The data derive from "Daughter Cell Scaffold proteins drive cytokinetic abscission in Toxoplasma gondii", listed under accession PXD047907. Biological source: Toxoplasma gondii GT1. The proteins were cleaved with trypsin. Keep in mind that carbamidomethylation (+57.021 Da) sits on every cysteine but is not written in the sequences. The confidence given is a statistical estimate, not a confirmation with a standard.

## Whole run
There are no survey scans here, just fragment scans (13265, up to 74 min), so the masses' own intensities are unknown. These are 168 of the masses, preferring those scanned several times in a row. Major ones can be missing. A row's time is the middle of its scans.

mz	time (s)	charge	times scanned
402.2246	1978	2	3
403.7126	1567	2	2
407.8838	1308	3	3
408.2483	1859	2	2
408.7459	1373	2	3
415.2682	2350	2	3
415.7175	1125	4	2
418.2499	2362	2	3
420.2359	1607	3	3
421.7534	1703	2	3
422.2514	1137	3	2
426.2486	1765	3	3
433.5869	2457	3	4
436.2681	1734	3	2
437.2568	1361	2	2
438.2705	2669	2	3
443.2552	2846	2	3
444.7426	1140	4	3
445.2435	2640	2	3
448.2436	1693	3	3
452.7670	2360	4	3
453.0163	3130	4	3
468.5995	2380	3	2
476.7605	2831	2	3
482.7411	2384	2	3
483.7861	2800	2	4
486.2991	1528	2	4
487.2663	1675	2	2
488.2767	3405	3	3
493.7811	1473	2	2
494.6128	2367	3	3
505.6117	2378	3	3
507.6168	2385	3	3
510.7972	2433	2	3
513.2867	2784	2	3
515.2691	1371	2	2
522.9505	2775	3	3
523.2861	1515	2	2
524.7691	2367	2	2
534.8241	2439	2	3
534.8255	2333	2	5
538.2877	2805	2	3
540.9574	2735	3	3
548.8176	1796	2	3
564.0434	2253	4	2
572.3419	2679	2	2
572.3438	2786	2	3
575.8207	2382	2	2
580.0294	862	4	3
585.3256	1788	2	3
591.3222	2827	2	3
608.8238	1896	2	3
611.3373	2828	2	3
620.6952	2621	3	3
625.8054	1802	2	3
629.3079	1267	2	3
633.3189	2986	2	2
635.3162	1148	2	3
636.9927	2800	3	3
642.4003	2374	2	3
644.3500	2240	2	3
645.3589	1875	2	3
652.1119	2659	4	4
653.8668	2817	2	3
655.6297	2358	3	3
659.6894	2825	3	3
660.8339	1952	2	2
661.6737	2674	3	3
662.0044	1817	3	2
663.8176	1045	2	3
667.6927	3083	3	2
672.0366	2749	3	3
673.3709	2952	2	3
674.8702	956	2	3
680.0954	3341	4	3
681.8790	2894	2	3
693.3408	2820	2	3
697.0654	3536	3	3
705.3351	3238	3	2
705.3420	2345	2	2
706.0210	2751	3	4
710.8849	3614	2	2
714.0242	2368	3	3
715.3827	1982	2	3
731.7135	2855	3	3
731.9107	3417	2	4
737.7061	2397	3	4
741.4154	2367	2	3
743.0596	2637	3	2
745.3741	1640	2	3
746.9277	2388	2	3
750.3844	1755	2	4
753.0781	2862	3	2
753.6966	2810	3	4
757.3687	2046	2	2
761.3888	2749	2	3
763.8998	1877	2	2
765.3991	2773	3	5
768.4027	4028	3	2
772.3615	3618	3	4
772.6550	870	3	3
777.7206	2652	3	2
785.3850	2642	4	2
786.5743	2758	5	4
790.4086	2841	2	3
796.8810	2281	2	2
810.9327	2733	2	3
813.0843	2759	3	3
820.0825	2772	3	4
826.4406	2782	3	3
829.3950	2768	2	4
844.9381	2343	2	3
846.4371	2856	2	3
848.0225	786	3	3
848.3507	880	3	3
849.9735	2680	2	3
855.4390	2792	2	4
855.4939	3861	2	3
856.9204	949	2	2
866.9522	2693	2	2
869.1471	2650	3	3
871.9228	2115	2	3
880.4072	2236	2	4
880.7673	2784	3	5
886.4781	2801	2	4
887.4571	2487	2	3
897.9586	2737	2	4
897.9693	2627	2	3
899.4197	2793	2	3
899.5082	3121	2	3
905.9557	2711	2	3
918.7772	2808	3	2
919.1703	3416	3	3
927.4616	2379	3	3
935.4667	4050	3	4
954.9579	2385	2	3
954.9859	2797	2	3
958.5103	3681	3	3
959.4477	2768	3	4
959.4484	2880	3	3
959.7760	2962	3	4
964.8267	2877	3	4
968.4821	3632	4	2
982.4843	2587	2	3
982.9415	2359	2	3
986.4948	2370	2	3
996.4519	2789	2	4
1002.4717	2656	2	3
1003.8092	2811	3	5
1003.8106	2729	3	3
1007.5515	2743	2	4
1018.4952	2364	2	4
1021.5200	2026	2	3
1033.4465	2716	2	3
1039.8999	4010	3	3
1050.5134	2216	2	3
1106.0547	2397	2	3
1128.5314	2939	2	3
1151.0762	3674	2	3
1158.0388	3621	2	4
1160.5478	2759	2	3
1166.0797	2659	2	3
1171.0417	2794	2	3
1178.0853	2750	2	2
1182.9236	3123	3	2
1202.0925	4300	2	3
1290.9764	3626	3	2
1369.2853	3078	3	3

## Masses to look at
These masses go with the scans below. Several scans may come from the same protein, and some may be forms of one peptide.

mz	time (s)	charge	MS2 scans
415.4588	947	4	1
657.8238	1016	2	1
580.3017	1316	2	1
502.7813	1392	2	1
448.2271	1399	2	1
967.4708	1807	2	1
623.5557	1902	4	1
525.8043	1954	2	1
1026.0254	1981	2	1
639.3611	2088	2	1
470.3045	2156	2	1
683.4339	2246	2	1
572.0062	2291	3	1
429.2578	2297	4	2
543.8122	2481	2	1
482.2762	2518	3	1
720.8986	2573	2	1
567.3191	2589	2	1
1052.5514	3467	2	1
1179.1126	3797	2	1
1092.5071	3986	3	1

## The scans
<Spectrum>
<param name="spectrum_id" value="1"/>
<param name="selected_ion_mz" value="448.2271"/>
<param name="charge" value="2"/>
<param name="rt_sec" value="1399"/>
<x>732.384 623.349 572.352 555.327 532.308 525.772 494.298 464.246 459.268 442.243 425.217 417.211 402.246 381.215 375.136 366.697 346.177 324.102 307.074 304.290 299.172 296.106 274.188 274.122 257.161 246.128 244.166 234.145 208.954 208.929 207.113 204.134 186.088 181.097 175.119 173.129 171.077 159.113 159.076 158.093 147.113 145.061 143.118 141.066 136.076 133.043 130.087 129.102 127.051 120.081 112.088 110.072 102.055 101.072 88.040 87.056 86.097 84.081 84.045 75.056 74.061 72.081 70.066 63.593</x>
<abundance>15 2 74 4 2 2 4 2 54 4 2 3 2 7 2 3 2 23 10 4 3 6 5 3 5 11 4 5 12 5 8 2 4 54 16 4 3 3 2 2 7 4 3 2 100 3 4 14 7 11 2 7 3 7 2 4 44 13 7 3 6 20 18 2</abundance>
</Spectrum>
What each peak is: 175.119 y1 | 274.188 y2 | 402.246 y3 | 459.268 y4 | 572.352 y5 | 732.384 y6 | 366.697 y6++ | 324.102 b2 | 158.093 y1-NH3 | 257.161 y2-NH3 | 442.243 y4-NH3 | 555.327 y5-NH3 | 296.106 a2 | 186.088 internal-GQ | 246.128 internal-CI-CO | 274.122 internal-CI | 299.172 internal-IGQ | 72.081 imm(V) | 84.045 imm(Q-NH3) | 86.097 imm(L/I) | 101.072 imm(Q) | 112.088 imm(R-NH3) | 133.043 imm(C(cam)) | 136.076 imm(Y)
Candidates, best first:
  YCIGQVR (confident, 99%)
Source protein: Glycoprotein (TGGT1_214790, A0A125YXQ6)

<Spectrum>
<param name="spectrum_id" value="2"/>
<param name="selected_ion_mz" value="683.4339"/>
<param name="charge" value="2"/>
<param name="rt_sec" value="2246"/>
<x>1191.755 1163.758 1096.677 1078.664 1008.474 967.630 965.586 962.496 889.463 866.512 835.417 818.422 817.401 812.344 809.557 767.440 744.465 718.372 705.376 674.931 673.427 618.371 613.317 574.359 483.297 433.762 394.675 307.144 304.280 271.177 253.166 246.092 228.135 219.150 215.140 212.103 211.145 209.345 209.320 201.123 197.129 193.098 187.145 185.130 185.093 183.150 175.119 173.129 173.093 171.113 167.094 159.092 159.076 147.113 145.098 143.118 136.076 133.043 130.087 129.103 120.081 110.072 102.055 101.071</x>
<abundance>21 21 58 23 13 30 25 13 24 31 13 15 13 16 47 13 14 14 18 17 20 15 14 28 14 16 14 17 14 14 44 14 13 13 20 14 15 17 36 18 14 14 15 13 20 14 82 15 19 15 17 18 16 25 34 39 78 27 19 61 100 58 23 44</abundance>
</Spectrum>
What each peak is: 175.119 y1 | 809.557 y7 | 967.630 y9 | 1096.677 y10 | 767.440 b7 | 866.512 b8 | 433.762 b8++ | 965.586 b9 | 483.297 b9++ | 1078.664 b10 | 1191.755 b11 | 271.177 y2-NH3 | 618.371 y11-NH3++ | 253.166 b2-NH3 | 1163.758 a11 | 674.931 parent-NH3++ | 102.055 imm(E)
Candidates, best first:
  LRESAPLVVLLR (confident, 99%)
Source protein: Ribosomal protein RPS4 (TGRH88_023100, A0A7J6KF30)

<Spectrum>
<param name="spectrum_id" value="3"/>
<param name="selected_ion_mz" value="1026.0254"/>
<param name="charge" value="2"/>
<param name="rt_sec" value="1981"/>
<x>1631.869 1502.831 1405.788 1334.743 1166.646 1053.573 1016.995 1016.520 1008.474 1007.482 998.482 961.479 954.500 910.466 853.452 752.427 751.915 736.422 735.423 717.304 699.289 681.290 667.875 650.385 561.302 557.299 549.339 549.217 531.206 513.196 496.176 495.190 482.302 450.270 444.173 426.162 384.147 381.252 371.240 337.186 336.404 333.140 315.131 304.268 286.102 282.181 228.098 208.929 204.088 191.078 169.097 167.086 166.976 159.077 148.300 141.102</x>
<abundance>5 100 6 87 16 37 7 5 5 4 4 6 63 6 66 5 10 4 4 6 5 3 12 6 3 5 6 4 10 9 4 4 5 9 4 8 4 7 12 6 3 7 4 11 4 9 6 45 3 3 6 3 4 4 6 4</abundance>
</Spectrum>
What each peak is: 371.240 y3 | 557.299 y5 | 853.452 y9 | 954.500 y10 | 1053.573 y11 | 1166.646 y12 | 1334.743 y14 | 667.875 y14++ | 1405.788 y15 | 1502.831 y16 | 751.915 y16++ | 1631.869 y17 | 333.140 b4 | 549.217 b6 | 717.304 b8 | 998.482 b11 | 228.098 b3-H2O | 315.131 b4-H2O | 531.206 b6-H2O | 699.289 b8-H2O | 141.102 internal-PA-CO | 159.077 internal-SA | 169.097 internal-PA | 282.181 internal-PAL | 337.186 internal-PAPA | 381.252 internal-PALV | 450.270 internal-PAPAL | 549.339 internal-PAPALV
Candidates, best first:
  SSASSEPAPALVTPGAAGEPVR (confident, 99%)
Source protein: MIR domain-containing protein (TGGT1_228630, S7W631)

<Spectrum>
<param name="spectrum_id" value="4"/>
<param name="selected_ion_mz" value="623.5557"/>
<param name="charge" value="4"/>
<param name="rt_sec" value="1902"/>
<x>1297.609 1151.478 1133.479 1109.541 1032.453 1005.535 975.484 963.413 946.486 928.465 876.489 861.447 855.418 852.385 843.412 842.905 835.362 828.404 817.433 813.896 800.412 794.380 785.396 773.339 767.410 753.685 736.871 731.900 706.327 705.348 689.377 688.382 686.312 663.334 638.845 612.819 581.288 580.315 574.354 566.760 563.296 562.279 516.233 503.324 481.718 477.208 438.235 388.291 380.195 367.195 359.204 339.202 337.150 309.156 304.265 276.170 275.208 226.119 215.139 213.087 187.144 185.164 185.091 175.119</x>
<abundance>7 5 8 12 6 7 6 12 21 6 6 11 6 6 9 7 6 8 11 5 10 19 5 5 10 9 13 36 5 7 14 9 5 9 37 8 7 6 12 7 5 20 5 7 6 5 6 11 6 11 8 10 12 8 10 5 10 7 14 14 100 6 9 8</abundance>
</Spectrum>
What each peak is: 275.208 y2 | 388.291 y3 | 503.324 y4 | 574.354 y5 | 689.377 y6 | 817.433 y7 | 946.486 y8 | 1109.541 y9 | 1297.609 y11 | 215.139 b2 | 800.412 b7 | 928.465 y8-H2O | 187.144 a2
Candidates, best first:
  TIQSEIQHEQSTYEQDADLKK (confident, 99%)
Source protein: Glycoprotein (TGGT1_214790, A0A125YXQ6)

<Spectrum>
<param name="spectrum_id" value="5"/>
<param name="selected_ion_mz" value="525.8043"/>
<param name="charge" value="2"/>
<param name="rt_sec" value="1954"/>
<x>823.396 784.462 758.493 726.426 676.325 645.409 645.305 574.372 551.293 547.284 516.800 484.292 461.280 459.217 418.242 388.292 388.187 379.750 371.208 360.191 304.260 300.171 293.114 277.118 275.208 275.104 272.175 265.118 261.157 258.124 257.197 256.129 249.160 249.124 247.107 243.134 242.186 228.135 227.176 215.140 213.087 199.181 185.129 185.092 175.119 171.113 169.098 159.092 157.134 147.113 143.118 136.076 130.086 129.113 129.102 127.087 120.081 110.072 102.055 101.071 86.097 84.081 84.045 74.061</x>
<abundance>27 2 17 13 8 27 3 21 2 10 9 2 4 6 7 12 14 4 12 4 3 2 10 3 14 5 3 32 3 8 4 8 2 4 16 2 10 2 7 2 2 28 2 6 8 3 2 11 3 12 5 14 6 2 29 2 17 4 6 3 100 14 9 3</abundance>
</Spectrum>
What each peak is: 147.113 y1 | 275.208 y2 | 388.292 y3 | 574.372 y4 | 645.409 y5 | 758.493 y6 | 379.750 y6++ | 461.280 y7++ | 293.114 b2 | 129.102 y1-H2O | 130.086 y1-NH3 | 257.197 y2-H2O | 275.104 b2-H2O | 388.187 b3-H2O | 645.305 b5-H2O | 102.055 a1 | 265.118 a2 | 516.800 parent-H2O++ | 157.134 internal-LA-CO | 185.129 internal-LA | 242.186 internal-LK | 258.124 internal-AW | 272.175 internal-WL-CO | 300.171 internal-WL | 371.208 internal-LAW | 484.292 internal-LAWL | 84.045 imm(E-H2O) | 84.081 imm(K-NH3) | 86.097 imm(L/I) | 136.076 imm(Y) | 159.092 imm(W)
Candidates, best first:
  EYLAWLKK (confident, 99%)
Source protein: Glycoprotein (TGGT1_214790, A0A125YXQ6)

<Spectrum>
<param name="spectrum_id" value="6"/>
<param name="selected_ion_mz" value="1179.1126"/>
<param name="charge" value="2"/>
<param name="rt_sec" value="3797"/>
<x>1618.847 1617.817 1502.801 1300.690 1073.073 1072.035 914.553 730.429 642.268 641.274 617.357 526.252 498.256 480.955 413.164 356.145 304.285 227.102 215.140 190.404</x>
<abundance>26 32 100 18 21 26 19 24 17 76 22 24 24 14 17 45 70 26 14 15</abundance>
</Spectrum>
What each peak is: 617.357 y5 | 730.429 y6 | 914.553 y8 | 1502.801 y13 | 1617.817 y14 | 1072.035 y19++ | 215.140 b2 | 356.145 internal-PEE | 413.164 internal-PEEG | 641.274 internal-PEEGID
Candidates, best first:
  TIPEEGIDPDNYVALLVEELK (fairly confident, 90%)
Source protein: Adenosine/AMP deaminase domain-containing protein (TGGT1_205720, A0A125YQL8)

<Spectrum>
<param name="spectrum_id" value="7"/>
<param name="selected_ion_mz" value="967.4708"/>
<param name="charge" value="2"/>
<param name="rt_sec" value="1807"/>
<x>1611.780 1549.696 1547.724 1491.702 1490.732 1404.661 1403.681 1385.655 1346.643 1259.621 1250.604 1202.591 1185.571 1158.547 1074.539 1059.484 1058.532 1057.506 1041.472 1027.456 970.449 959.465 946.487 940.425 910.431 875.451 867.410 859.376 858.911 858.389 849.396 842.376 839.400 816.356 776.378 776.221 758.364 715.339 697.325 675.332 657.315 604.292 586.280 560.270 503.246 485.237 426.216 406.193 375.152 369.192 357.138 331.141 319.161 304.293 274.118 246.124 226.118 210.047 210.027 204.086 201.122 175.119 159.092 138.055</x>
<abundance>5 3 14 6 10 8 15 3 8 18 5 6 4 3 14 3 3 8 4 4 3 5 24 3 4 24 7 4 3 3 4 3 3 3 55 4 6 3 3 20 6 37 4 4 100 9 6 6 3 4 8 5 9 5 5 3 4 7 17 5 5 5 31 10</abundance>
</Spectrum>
What each peak is: 319.161 y3 | 406.193 y4 | 503.246 y5 | 604.292 y6 | 675.332 y7 | 776.378 y8 | 875.451 y9 | 946.487 y10 | 1074.539 y11 | 1202.591 y12 | 1346.643 y14 | 1403.681 y15 | 1490.732 y16 | 1547.724 y17 | 867.410 y18++ | 201.122 b2 | 1059.484 b11 | 1158.547 b12 | 1259.621 b13 | 485.237 y5-H2O | 586.280 y6-H2O | 657.315 y7-H2O | 758.364 y8-H2O | 1057.506 y11-NH3 | 1185.571 y12-NH3 | 1385.655 y15-H2O | 858.389 y18-H2O++ | 858.911 y18-NH3++ | 369.192 b3-H2O | 426.216 b4-H2O | 842.376 b9-H2O | 970.449 b10-H2O | 1041.472 b11-H2O | 246.124 internal-SW-CO | 274.118 internal-SW | 331.141 internal-SWG | 357.138 internal-PSGD | 159.092 imm(W)
Candidates, best first:
  ISWGSGSGQQAVTATPSGDK (confident, 99%)
Source protein: MIR domain-containing protein (TGGT1_228630, S7W631)

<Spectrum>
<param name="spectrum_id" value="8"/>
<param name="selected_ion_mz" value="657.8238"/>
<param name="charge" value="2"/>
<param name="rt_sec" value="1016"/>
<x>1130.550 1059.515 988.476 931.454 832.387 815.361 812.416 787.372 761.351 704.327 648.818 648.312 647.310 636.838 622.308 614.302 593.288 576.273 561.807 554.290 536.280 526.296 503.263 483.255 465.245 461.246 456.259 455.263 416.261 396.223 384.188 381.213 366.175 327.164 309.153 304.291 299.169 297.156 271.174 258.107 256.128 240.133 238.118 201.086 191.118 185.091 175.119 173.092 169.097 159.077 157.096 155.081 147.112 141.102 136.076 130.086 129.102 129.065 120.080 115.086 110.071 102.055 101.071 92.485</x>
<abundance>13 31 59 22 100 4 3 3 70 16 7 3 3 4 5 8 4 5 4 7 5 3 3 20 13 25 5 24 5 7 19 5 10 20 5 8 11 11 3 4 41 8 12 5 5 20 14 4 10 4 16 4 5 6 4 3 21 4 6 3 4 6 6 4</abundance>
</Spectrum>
What each peak is: 175.119 y1 | 461.246 y4 | 576.273 y5 | 647.310 y6 | 704.327 y7 | 761.351 y8 | 832.387 y9 | 931.454 y10 | 988.476 y11 | 1059.515 y12 | 1130.550 y13 | 614.302 y14++ | 185.091 b2 | 256.128 b3 | 327.164 b4 | 384.188 b5 | 483.255 b6 | 554.290 b7 | 815.361 y9-NH3 | 238.118 b3-H2O | 309.153 b4-H2O | 366.175 b5-H2O | 465.245 b6-H2O | 536.280 b7-H2O | 157.096 a2 | 299.169 a4 | 455.263 a6 | 526.296 a7 | 648.818 parent-H2O++ | 129.065 internal-AG | 141.102 internal-PA-CO | 159.077 internal-AS | 169.097 internal-PA | 240.133 internal-PAA | 258.107 internal-ADA | 297.156 internal-PAAG | 396.223 internal-PAAGV | 101.071 imm(Q)
Candidates, best first:
  SPAAGVAGGADASQR (confident, 99%)
Source protein: Protein phosphatase 2C domain-containing protein (TGGT1_267100, S7VVP7)

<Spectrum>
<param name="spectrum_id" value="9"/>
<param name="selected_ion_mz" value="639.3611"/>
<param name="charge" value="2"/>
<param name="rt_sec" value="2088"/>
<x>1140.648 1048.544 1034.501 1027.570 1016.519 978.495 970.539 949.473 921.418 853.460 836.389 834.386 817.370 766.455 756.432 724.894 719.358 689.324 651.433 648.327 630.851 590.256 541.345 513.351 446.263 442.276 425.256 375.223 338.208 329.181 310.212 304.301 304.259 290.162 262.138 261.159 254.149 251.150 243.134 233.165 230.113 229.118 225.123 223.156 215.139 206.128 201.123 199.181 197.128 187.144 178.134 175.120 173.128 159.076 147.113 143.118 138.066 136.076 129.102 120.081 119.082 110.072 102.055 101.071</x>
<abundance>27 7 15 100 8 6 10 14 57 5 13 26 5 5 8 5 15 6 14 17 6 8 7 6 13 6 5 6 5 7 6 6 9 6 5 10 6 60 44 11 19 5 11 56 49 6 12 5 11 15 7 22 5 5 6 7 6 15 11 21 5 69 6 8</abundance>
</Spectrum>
What each peak is: 175.120 y1 | 425.256 y3 | 651.433 y5 | 766.455 y6 | 970.539 y8 | 1027.570 y9 | 1140.648 y10 | 251.150 b2 | 853.460 b8 | 375.223 y6-NH3++ | 290.162 b3-H2O | 223.156 a2 | 630.851 parent-NH3++ | 201.123 internal-DI-CO | 229.118 internal-DI | 110.072 imm(H) | 120.081 imm(F)
Candidates, best first:
  HLGGFDIIHLR (confident, 99%)
Source protein: Ribosomal protein RPS4 (TGRH88_023100, A0A7J6KF30)

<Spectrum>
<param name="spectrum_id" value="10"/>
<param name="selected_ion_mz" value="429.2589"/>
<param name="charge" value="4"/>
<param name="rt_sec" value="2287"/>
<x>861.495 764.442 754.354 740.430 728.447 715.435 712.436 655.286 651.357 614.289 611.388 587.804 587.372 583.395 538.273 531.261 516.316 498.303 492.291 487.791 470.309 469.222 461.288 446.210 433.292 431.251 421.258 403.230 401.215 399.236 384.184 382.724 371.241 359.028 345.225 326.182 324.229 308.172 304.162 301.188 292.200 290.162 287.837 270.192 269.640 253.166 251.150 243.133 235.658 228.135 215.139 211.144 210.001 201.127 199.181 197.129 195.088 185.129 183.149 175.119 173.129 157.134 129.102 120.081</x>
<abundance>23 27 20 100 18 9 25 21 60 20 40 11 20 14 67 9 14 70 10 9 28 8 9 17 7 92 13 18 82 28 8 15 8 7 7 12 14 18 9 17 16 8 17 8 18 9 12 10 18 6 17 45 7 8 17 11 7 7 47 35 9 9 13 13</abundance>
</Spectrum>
What each peak is: 175.119 y1 | 304.162 y2 | 401.215 y3 | 538.273 y4 | 269.640 y4++ | 651.357 y5 | 326.182 y5++ | 764.442 y6 | 382.724 y6++ | 861.495 y7 | 431.251 y7++ | 287.837 y7+++ | 487.791 y8++ | 270.192 b2 | 399.236 b3 | 498.303 b4 | 611.388 b5 | 740.430 b6 | 384.184 y3-NH3 | 253.166 b2-NH3 | 371.241 a3 | 470.309 a4 | 583.395 a5 | 712.436 a6 | 183.149 internal-LP-CO | 211.144 internal-LP | 215.139 internal-LE-CO | 243.133 internal-LE | 251.150 internal-LH | 324.229 internal-LPL | 461.288 internal-PLLH
Candidates, best first:
  LREVLELPLLHPER (confident, 99%)
Source protein: Putative 26S proteasome regulatory subunit 7 (TGGT1_277500, S7WFK2)

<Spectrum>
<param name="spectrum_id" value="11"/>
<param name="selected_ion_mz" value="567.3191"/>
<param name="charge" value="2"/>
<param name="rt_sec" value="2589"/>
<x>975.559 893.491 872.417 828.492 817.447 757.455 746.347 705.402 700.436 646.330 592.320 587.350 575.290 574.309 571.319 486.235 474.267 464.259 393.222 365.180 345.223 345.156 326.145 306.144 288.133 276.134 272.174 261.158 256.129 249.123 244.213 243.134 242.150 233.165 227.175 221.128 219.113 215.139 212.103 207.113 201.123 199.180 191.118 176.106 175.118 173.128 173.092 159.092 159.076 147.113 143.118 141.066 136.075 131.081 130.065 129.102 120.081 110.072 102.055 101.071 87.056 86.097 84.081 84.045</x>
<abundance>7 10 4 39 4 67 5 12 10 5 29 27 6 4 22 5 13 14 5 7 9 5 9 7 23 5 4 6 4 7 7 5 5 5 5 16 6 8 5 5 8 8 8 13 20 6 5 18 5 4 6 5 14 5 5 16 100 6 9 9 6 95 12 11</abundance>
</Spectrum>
What each peak is: 175.118 y1 | 345.223 y3 | 474.267 y4 | 587.350 y5 | 700.436 y6 | 757.455 y7 | 828.492 y8 | 975.559 y9 | 159.076 b2 | 306.144 b3 | 141.066 b2-H2O | 288.133 b3-H2O | 131.081 a2 | 191.118 internal-FA-CO | 199.180 internal-LL-CO | 215.139 internal-LE-CO | 219.113 internal-FA | 227.175 internal-LL | 242.150 internal-AGL | 243.134 internal-LE | 276.134 internal-FAG | 84.045 imm(E-H2O) | 86.097 imm(L/I) | 102.055 imm(E) | 120.081 imm(F)
Candidates, best first:
  ASFAGLLEAVR (confident, 99%)
Source protein: Protein phosphatase 2C domain-containing protein (TGGT1_267100, S7VVP7)

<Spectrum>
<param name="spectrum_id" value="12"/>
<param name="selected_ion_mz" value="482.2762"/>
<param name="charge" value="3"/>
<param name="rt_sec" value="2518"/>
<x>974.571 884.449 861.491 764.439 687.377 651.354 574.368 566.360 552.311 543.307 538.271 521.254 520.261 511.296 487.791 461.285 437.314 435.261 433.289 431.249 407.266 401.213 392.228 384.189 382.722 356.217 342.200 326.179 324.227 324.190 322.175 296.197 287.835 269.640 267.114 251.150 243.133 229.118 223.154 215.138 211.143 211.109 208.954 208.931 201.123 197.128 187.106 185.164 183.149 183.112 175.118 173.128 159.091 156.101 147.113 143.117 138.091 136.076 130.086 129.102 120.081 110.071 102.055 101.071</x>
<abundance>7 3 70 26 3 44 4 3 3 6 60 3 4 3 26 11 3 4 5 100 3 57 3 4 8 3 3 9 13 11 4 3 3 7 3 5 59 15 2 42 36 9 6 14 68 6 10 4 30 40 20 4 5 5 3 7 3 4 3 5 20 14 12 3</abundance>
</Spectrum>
Against scan 10, this peptide measures about 269.20 Da lighter. Shared peaks include that scan's y4++, y5, y5++, y6, y6++, y7, y7++ and y8++.
What each peak is: 175.118 y1 | 401.213 y3 | 538.271 y4 | 269.640 y4++ | 651.354 y5 | 326.179 y5++ | 764.439 y6 | 382.722 y6++ | 861.491 y7 | 431.249 y7++ | 974.571 y8 | 487.791 y8++ | 552.311 y9++ | 229.118 b2 | 342.200 b3 | 384.189 y3-NH3 | 520.261 y4-H2O | 543.307 y9-H2O++ | 211.109 b2-H2O | 324.190 b3-H2O | 102.055 a1 | 201.123 a2 | 183.149 internal-LP-CO | 211.143 internal-LP | 215.138 internal-LE-CO | 223.154 internal-LH-CO | 243.133 internal-LE | 251.150 internal-LH | 324.227 internal-LPL | 356.217 internal-LEL | 437.314 internal-LPLL | 461.285 internal-PLLH | 687.377 internal-PLLHPE | 110.071 imm(H)
Candidates, best first:
  EVLELPLLHPER (confident, 99%)
Source protein: Putative 26S proteasome regulatory subunit 7 (TGGT1_277500, S7WFK2)

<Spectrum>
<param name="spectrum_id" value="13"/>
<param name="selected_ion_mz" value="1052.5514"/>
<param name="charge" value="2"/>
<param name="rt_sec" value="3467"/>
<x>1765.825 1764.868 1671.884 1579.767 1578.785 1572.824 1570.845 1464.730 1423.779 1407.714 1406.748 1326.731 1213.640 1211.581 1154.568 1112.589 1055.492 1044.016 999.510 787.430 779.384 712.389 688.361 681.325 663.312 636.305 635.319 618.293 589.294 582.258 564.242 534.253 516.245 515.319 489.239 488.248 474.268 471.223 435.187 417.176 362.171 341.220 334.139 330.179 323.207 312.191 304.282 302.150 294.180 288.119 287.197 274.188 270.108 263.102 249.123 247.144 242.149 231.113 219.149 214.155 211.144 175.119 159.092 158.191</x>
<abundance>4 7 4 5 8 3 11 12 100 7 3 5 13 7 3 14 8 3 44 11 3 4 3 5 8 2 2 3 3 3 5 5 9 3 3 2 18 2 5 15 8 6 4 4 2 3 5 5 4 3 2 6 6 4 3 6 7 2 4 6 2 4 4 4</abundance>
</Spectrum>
What each peak is: 175.119 y1 | 274.188 y2 | 474.268 y4 | 589.294 y5 | 688.361 y6 | 787.430 y7 | 999.510 y9 | 1112.589 y10 | 1213.640 y11 | 1326.731 y12 | 1423.779 y13 | 712.389 y13++ | 1570.845 y14 | 1671.884 y15 | 247.144 b2 | 362.171 b3 | 534.253 b5 | 681.325 b6 | 1406.748 y13-NH3 | 516.245 b5-H2O | 663.312 b6-H2O | 219.149 a2 | 211.144 internal-PL | 231.113 internal-TF-H2O | 249.123 internal-TF | 263.102 internal-FD | 270.108 internal-DAT-H2O | 288.119 internal-DAT | 294.180 internal-PLT-H2O | 312.191 internal-PLT | 334.139 internal-FDA | 435.187 internal-FDAT
Candidates, best first:
  VFDATFPLTLPDVVDAEVR (confident, 99%)
Source protein: protein-disulfide reductase (TGGT1_225060, S7UWF0)

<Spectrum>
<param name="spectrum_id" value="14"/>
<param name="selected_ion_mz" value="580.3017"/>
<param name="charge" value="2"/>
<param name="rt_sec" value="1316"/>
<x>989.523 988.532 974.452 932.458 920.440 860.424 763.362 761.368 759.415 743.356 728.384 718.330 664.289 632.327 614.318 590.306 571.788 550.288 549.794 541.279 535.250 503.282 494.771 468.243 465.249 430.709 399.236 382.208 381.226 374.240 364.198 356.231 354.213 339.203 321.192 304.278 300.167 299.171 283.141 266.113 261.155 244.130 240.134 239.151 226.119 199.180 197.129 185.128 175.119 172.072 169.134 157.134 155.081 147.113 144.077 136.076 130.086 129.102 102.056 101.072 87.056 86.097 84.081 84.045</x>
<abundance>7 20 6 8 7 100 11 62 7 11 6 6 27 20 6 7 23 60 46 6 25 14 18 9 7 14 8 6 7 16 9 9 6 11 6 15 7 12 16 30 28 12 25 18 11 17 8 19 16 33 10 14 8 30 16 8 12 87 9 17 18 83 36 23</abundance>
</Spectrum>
What each peak is: -
Candidates, best first: no peptide assigned

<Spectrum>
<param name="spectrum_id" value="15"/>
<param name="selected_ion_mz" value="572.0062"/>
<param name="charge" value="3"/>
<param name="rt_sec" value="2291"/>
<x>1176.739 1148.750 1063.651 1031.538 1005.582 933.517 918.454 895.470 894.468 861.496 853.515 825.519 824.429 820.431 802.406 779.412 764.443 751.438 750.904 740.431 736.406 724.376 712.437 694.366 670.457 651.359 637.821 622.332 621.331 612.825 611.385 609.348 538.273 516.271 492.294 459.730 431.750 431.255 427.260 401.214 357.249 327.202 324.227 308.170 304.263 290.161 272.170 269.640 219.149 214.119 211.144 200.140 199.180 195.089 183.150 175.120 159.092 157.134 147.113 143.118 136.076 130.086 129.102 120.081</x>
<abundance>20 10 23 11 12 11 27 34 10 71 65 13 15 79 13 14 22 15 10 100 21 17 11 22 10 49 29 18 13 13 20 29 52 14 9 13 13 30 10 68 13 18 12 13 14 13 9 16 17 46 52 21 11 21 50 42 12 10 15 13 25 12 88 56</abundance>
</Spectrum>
Same neutral mass as scan 10, at another charge and at about the same time. Shared peaks include that scan's y1, y3, y4, y4++, y5, y6, y7 and y7++.
What each peak is: 175.120 y1 | 401.214 y3 | 538.273 y4 | 269.640 y4++ | 651.359 y5 | 764.443 y6 | 861.496 y7 | 431.255 y7++ | 611.385 b5 | 740.431 b6 | 853.515 b7 | 427.260 b7++ | 1063.651 b9 | 1176.739 b10 | 712.437 a6 | 825.519 a7 | 324.227 internal-LPL
Candidates, best first:
  LREVLELPLLHPER (confident, 99%)
Source protein: Putative 26S proteasome regulatory subunit 7 (TGGT1_277500, S7WFK2)

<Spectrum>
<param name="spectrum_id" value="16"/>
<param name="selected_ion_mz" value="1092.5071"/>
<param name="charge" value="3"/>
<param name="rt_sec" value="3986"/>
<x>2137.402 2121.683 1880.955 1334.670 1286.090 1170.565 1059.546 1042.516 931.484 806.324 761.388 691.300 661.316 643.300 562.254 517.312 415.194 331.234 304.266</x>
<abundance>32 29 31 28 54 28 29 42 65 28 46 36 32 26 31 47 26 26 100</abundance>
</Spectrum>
What each peak is: 331.234 y3 | 517.312 y4 | 761.388 y6 | 931.484 y8 | 1059.546 y9 | 1334.670 y11 | 1042.516 y9-NH3 | 1170.565 y10-NH3 | 415.194 internal-YPGP
Candidates, best first:
  ESLNVYPGPYFEDLDDSFQQGLDEWLAK (tentative, 60%)
Source protein: Glycoprotein (TGGT1_214790, A0A125YXQ6), if the peptide is right

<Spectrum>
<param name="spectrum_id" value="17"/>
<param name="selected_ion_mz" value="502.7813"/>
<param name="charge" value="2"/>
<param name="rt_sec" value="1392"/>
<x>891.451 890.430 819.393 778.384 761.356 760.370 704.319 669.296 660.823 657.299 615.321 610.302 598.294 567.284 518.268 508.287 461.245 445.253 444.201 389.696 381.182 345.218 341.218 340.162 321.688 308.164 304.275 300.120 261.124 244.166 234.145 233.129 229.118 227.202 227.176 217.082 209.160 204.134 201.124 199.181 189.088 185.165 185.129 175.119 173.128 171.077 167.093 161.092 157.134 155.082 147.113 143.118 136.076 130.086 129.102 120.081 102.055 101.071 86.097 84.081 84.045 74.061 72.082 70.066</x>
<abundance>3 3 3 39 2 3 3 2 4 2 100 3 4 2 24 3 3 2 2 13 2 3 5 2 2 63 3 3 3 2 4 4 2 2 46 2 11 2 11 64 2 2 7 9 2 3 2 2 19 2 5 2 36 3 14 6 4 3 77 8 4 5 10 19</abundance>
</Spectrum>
What each peak is: 175.119 y1 | 461.245 y4 | 518.268 y5 | 615.321 y6 | 308.164 y6++ | 778.384 y7 | 389.696 y7++ | 227.176 b2 | 598.294 y6-NH3 | 760.370 y7-H2O | 761.356 y7-NH3 | 381.182 y7-NH3++ | 199.181 a2 | 155.082 internal-PG | 233.129 internal-YP-CO | 261.124 internal-YP | 340.162 internal-PGGQ | 70.066 imm(P) | 74.061 imm(T) | 84.045 imm(Q-NH3) | 86.097 imm(L/I) | 101.071 imm(Q) | 136.076 imm(Y)
Candidates, best first:
  IIYPGGQTR (confident, 99%)
Source protein: Putative 26S proteasome regulatory subunit 7 (TGGT1_277500, S7WFK2)

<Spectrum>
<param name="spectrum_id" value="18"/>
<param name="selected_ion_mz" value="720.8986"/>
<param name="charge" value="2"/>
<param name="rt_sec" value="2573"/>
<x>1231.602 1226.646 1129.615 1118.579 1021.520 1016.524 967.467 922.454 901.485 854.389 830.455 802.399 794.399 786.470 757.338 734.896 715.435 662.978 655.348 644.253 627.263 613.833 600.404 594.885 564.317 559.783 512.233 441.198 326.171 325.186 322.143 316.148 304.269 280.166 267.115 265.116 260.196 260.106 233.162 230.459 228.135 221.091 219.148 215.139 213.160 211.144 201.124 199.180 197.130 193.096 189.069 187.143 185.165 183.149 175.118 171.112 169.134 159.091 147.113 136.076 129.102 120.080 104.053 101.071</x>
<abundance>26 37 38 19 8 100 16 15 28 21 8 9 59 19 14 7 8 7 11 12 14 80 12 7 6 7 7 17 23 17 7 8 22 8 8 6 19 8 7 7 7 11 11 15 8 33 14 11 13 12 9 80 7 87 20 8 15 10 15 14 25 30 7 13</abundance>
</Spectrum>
What each peak is: 147.113 y1 | 260.196 y2 | 600.404 y5 | 715.435 y6 | 786.470 y7 | 1016.524 y9 | 1129.615 y10 | 613.833 y11++ | 215.139 b2 | 129.102 y1-H2O | 197.130 b2-H2O | 187.143 a2 | 326.171 internal-PLD | 441.198 internal-PLDD | 512.233 internal-PLDDA | 627.263 internal-PLDDAD
Candidates, best first:
  TIPLDDADINILK (confident, 99%)
Source protein: Putative 26S proteasome regulatory subunit 7 (TGGT1_277500, S7WFK2)

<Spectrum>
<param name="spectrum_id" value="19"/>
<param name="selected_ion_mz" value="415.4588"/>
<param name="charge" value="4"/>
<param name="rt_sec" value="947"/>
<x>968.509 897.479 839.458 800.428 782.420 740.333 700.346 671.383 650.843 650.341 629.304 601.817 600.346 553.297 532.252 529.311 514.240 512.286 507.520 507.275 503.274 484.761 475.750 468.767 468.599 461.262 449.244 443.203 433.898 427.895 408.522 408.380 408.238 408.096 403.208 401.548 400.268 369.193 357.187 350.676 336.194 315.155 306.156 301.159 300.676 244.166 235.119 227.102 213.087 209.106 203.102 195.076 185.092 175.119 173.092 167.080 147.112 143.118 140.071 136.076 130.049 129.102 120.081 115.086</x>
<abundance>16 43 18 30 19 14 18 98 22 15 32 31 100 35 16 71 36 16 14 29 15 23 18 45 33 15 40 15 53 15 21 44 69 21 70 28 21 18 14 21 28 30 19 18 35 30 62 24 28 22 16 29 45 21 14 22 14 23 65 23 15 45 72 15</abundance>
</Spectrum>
What each peak is: 147.112 y1 | 244.166 y2 | 400.268 y3 | 529.311 y4 | 600.346 y5 | 300.676 y5++ | 671.383 y6 | 336.194 y6++ | 800.428 y7 | 897.479 y8 | 449.244 y8++ | 968.509 y9 | 484.761 y9++ | 553.297 y10++ | 369.193 y10+++ | 601.817 y11++ | 401.548 y11+++ | 650.341 y12++ | 433.898 y12+++ | 129.102 y1-H2O | 512.286 y4-NH3 | 782.420 y7-H2O | 475.750 y9-H2O++ | 213.087 b2-H2O | 203.102 a2 | 227.102 internal-EP | 235.119 internal-PH | 306.156 internal-PHA | 357.187 internal-AER | 403.208 internal-PPHA | 532.252 internal-PHAPE | 629.304 internal-PPHAPE | 650.843 y12++ M+1
Candidates, best first:
  ETEPPHAPEAAERPK (confident, 99%)
Source protein: Putative 26S proteasome regulatory subunit 7 (TGGT1_277500, S7WFK2)

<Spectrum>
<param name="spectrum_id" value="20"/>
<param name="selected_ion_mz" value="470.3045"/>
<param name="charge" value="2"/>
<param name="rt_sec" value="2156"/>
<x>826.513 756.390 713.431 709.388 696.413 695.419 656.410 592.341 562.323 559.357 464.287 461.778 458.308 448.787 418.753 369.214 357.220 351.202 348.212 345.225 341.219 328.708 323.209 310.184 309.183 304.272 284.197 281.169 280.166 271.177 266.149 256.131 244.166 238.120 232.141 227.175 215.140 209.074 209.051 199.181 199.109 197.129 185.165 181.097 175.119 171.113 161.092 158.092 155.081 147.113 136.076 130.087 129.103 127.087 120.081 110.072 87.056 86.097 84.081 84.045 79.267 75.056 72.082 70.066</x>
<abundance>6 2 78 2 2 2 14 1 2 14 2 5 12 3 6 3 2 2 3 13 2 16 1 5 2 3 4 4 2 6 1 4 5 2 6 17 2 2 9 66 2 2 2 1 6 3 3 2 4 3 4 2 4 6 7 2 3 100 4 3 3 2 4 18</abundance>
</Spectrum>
What each peak is: 175.119 y1 | 232.141 y2 | 345.225 y3 | 458.308 y4 | 559.357 y5 | 656.410 y6 | 328.708 y6++ | 713.431 y7 | 357.220 y7++ | 826.513 y8 | 227.175 b2 | 284.197 b3 | 158.092 y1-NH3 | 271.177 y5-H2O++ | 695.419 y7-H2O | 348.212 y7-H2O++ | 464.287 b5-H2O | 199.181 a2 | 127.087 internal-GP-CO | 155.081 internal-GP | 171.113 internal-LG | 181.097 internal-PT-H2O | 197.129 internal-TL-H2O | 199.109 internal-PT | 215.140 internal-TL | 238.120 internal-GPT-H2O | 256.131 internal-GPT | 369.214 internal-LGPT | 70.066 imm(P) | 86.097 imm(L/I)
Candidates, best first:
  LLGPTLIGR (confident, 99%)
Source protein: protein-disulfide reductase (TGGT1_225060, S7UWF0)

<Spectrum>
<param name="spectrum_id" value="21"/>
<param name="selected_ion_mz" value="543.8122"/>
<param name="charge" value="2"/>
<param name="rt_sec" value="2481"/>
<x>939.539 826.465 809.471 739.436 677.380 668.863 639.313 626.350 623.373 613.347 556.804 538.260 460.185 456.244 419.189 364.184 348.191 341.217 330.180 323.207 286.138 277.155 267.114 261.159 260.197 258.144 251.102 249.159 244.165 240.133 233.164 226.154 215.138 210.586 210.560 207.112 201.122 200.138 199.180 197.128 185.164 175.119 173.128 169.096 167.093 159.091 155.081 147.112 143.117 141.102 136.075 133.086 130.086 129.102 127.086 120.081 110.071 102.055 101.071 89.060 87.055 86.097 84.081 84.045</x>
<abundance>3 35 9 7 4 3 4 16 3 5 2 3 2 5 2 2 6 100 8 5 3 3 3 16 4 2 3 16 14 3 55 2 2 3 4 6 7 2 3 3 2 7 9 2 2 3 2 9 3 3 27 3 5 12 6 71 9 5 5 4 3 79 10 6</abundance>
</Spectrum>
What each peak is: 147.112 y1 | 244.165 y2 | 341.217 y3 | 456.244 y4 | 626.350 y6 | 739.436 y7 | 826.465 y8 | 261.159 b2 | 348.191 b3 | 129.102 y1-H2O | 130.086 y1-NH3 | 226.154 y2-H2O | 323.207 y3-H2O | 330.180 b3-H2O | 233.164 a2 | 173.128 internal-LS-CO | 201.122 internal-LS | 240.133 internal-SLG-H2O | 258.144 internal-SLG | 286.138 internal-GID | 84.081 imm(K-NH3) | 86.097 imm(L/I) | 120.081 imm(F)
Candidates, best first:
  FLSLGIDPPK (confident, 99%)
Source protein: Putative 26S proteasome regulatory subunit 7 (TGGT1_277500, S7WFK2)

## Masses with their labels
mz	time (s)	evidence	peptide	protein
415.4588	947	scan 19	ETEPPHAPEAAERPK	Putative 26S proteasome regulatory subunit 7 (S7WFK2)
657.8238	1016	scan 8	SPAAGVAGGADASQR	Protein phosphatase 2C domain-containing protein (S7VVP7)
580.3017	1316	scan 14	no label	-
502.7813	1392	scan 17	IIYPGGQTR	Putative 26S proteasome regulatory subunit 7 (S7WFK2)
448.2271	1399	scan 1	YCIGQVR	Glycoprotein (A0A125YXQ6)
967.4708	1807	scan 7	ISWGSGSGQQAVTATPSGDK	MIR domain-containing protein (S7W631)
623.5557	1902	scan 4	TIQSEIQHEQSTYEQDADLKK	Glycoprotein (A0A125YXQ6)
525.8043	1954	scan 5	EYLAWLKK	Glycoprotein (A0A125YXQ6)
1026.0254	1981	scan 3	SSASSEPAPALVTPGAAGEPVR	MIR domain-containing protein (S7W631)
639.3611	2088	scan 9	HLGGFDIIHLR	Ribosomal protein RPS4 (A0A7J6KF30)
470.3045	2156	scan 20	LLGPTLIGR	protein-disulfide reductase (S7UWF0)
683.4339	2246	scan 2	LRESAPLVVLLR	Ribosomal protein RPS4 (A0A7J6KF30)
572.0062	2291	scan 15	LREVLELPLLHPER	Putative 26S proteasome regulatory subunit 7 (S7WFK2)
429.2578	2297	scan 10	LREVLELPLLHPER	Putative 26S proteasome regulatory subunit 7 (S7WFK2)
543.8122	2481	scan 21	FLSLGIDPPK	Putative 26S proteasome regulatory subunit 7 (S7WFK2)
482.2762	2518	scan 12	EVLELPLLHPER	Putative 26S proteasome regulatory subunit 7 (S7WFK2)
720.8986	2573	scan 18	TIPLDDADINILK	Putative 26S proteasome regulatory subunit 7 (S7WFK2)
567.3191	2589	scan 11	ASFAGLLEAVR	Protein phosphatase 2C domain-containing protein (S7VVP7)
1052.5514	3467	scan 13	VFDATFPLTLPDVVDAEVR	protein-disulfide reductase (S7UWF0)
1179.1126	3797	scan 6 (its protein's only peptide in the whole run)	TIPEEGIDPDNYVALLVEELK	Adenosine/AMP deaminase domain-containing protein (A0A125YQL8) (rests on one peptide)
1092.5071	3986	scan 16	ESLNVYPGPYFEDLDDSFQQGLDEWLAK (uncertain)	Glycoprotein (A0A125YXQ6), if the peptide is right

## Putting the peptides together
- Scans 1, 4 and 5: 3 peptides of Glycoprotein (TGGT1_214790, A0A125YXQ6). These scans cover residues 103-123, 205-211 and 269-276 of its 283 residues. Scan 16 may belong here too.
- Scans 2 and 9: 2 peptides of Ribosomal protein RPS4 (TGRH88_023100, A0A7J6KF30). These scans cover residues 87-98 and 250-260 of its 312 residues.
- Scans 3 and 7: 2 peptides of MIR domain-containing protein (TGGT1_228630, S7W631). These scans cover residues 108-127 and 163-184 of its 328 residues.
- Scans 8 and 11: 2 peptides of Protein phosphatase 2C domain-containing protein (TGGT1_267100, S7VVP7). These scans cover residues 447-461 and 560-570 of its 909 residues.
- Scans 10, 12, 15, 17, 18, 19 and 21: 6 peptides of Putative 26S proteasome regulatory subunit 7 (TGGT1_277500, S7WFK2). These scans cover residues 6-20, 35-47, 113-121 and 227-250 of its 476 residues.
- Scans 13 and 20: 2 peptides of protein-disulfide reductase (TGGT1_225060, S7UWF0). These scans cover residues 169-177 and 292-310 of its 416 residues.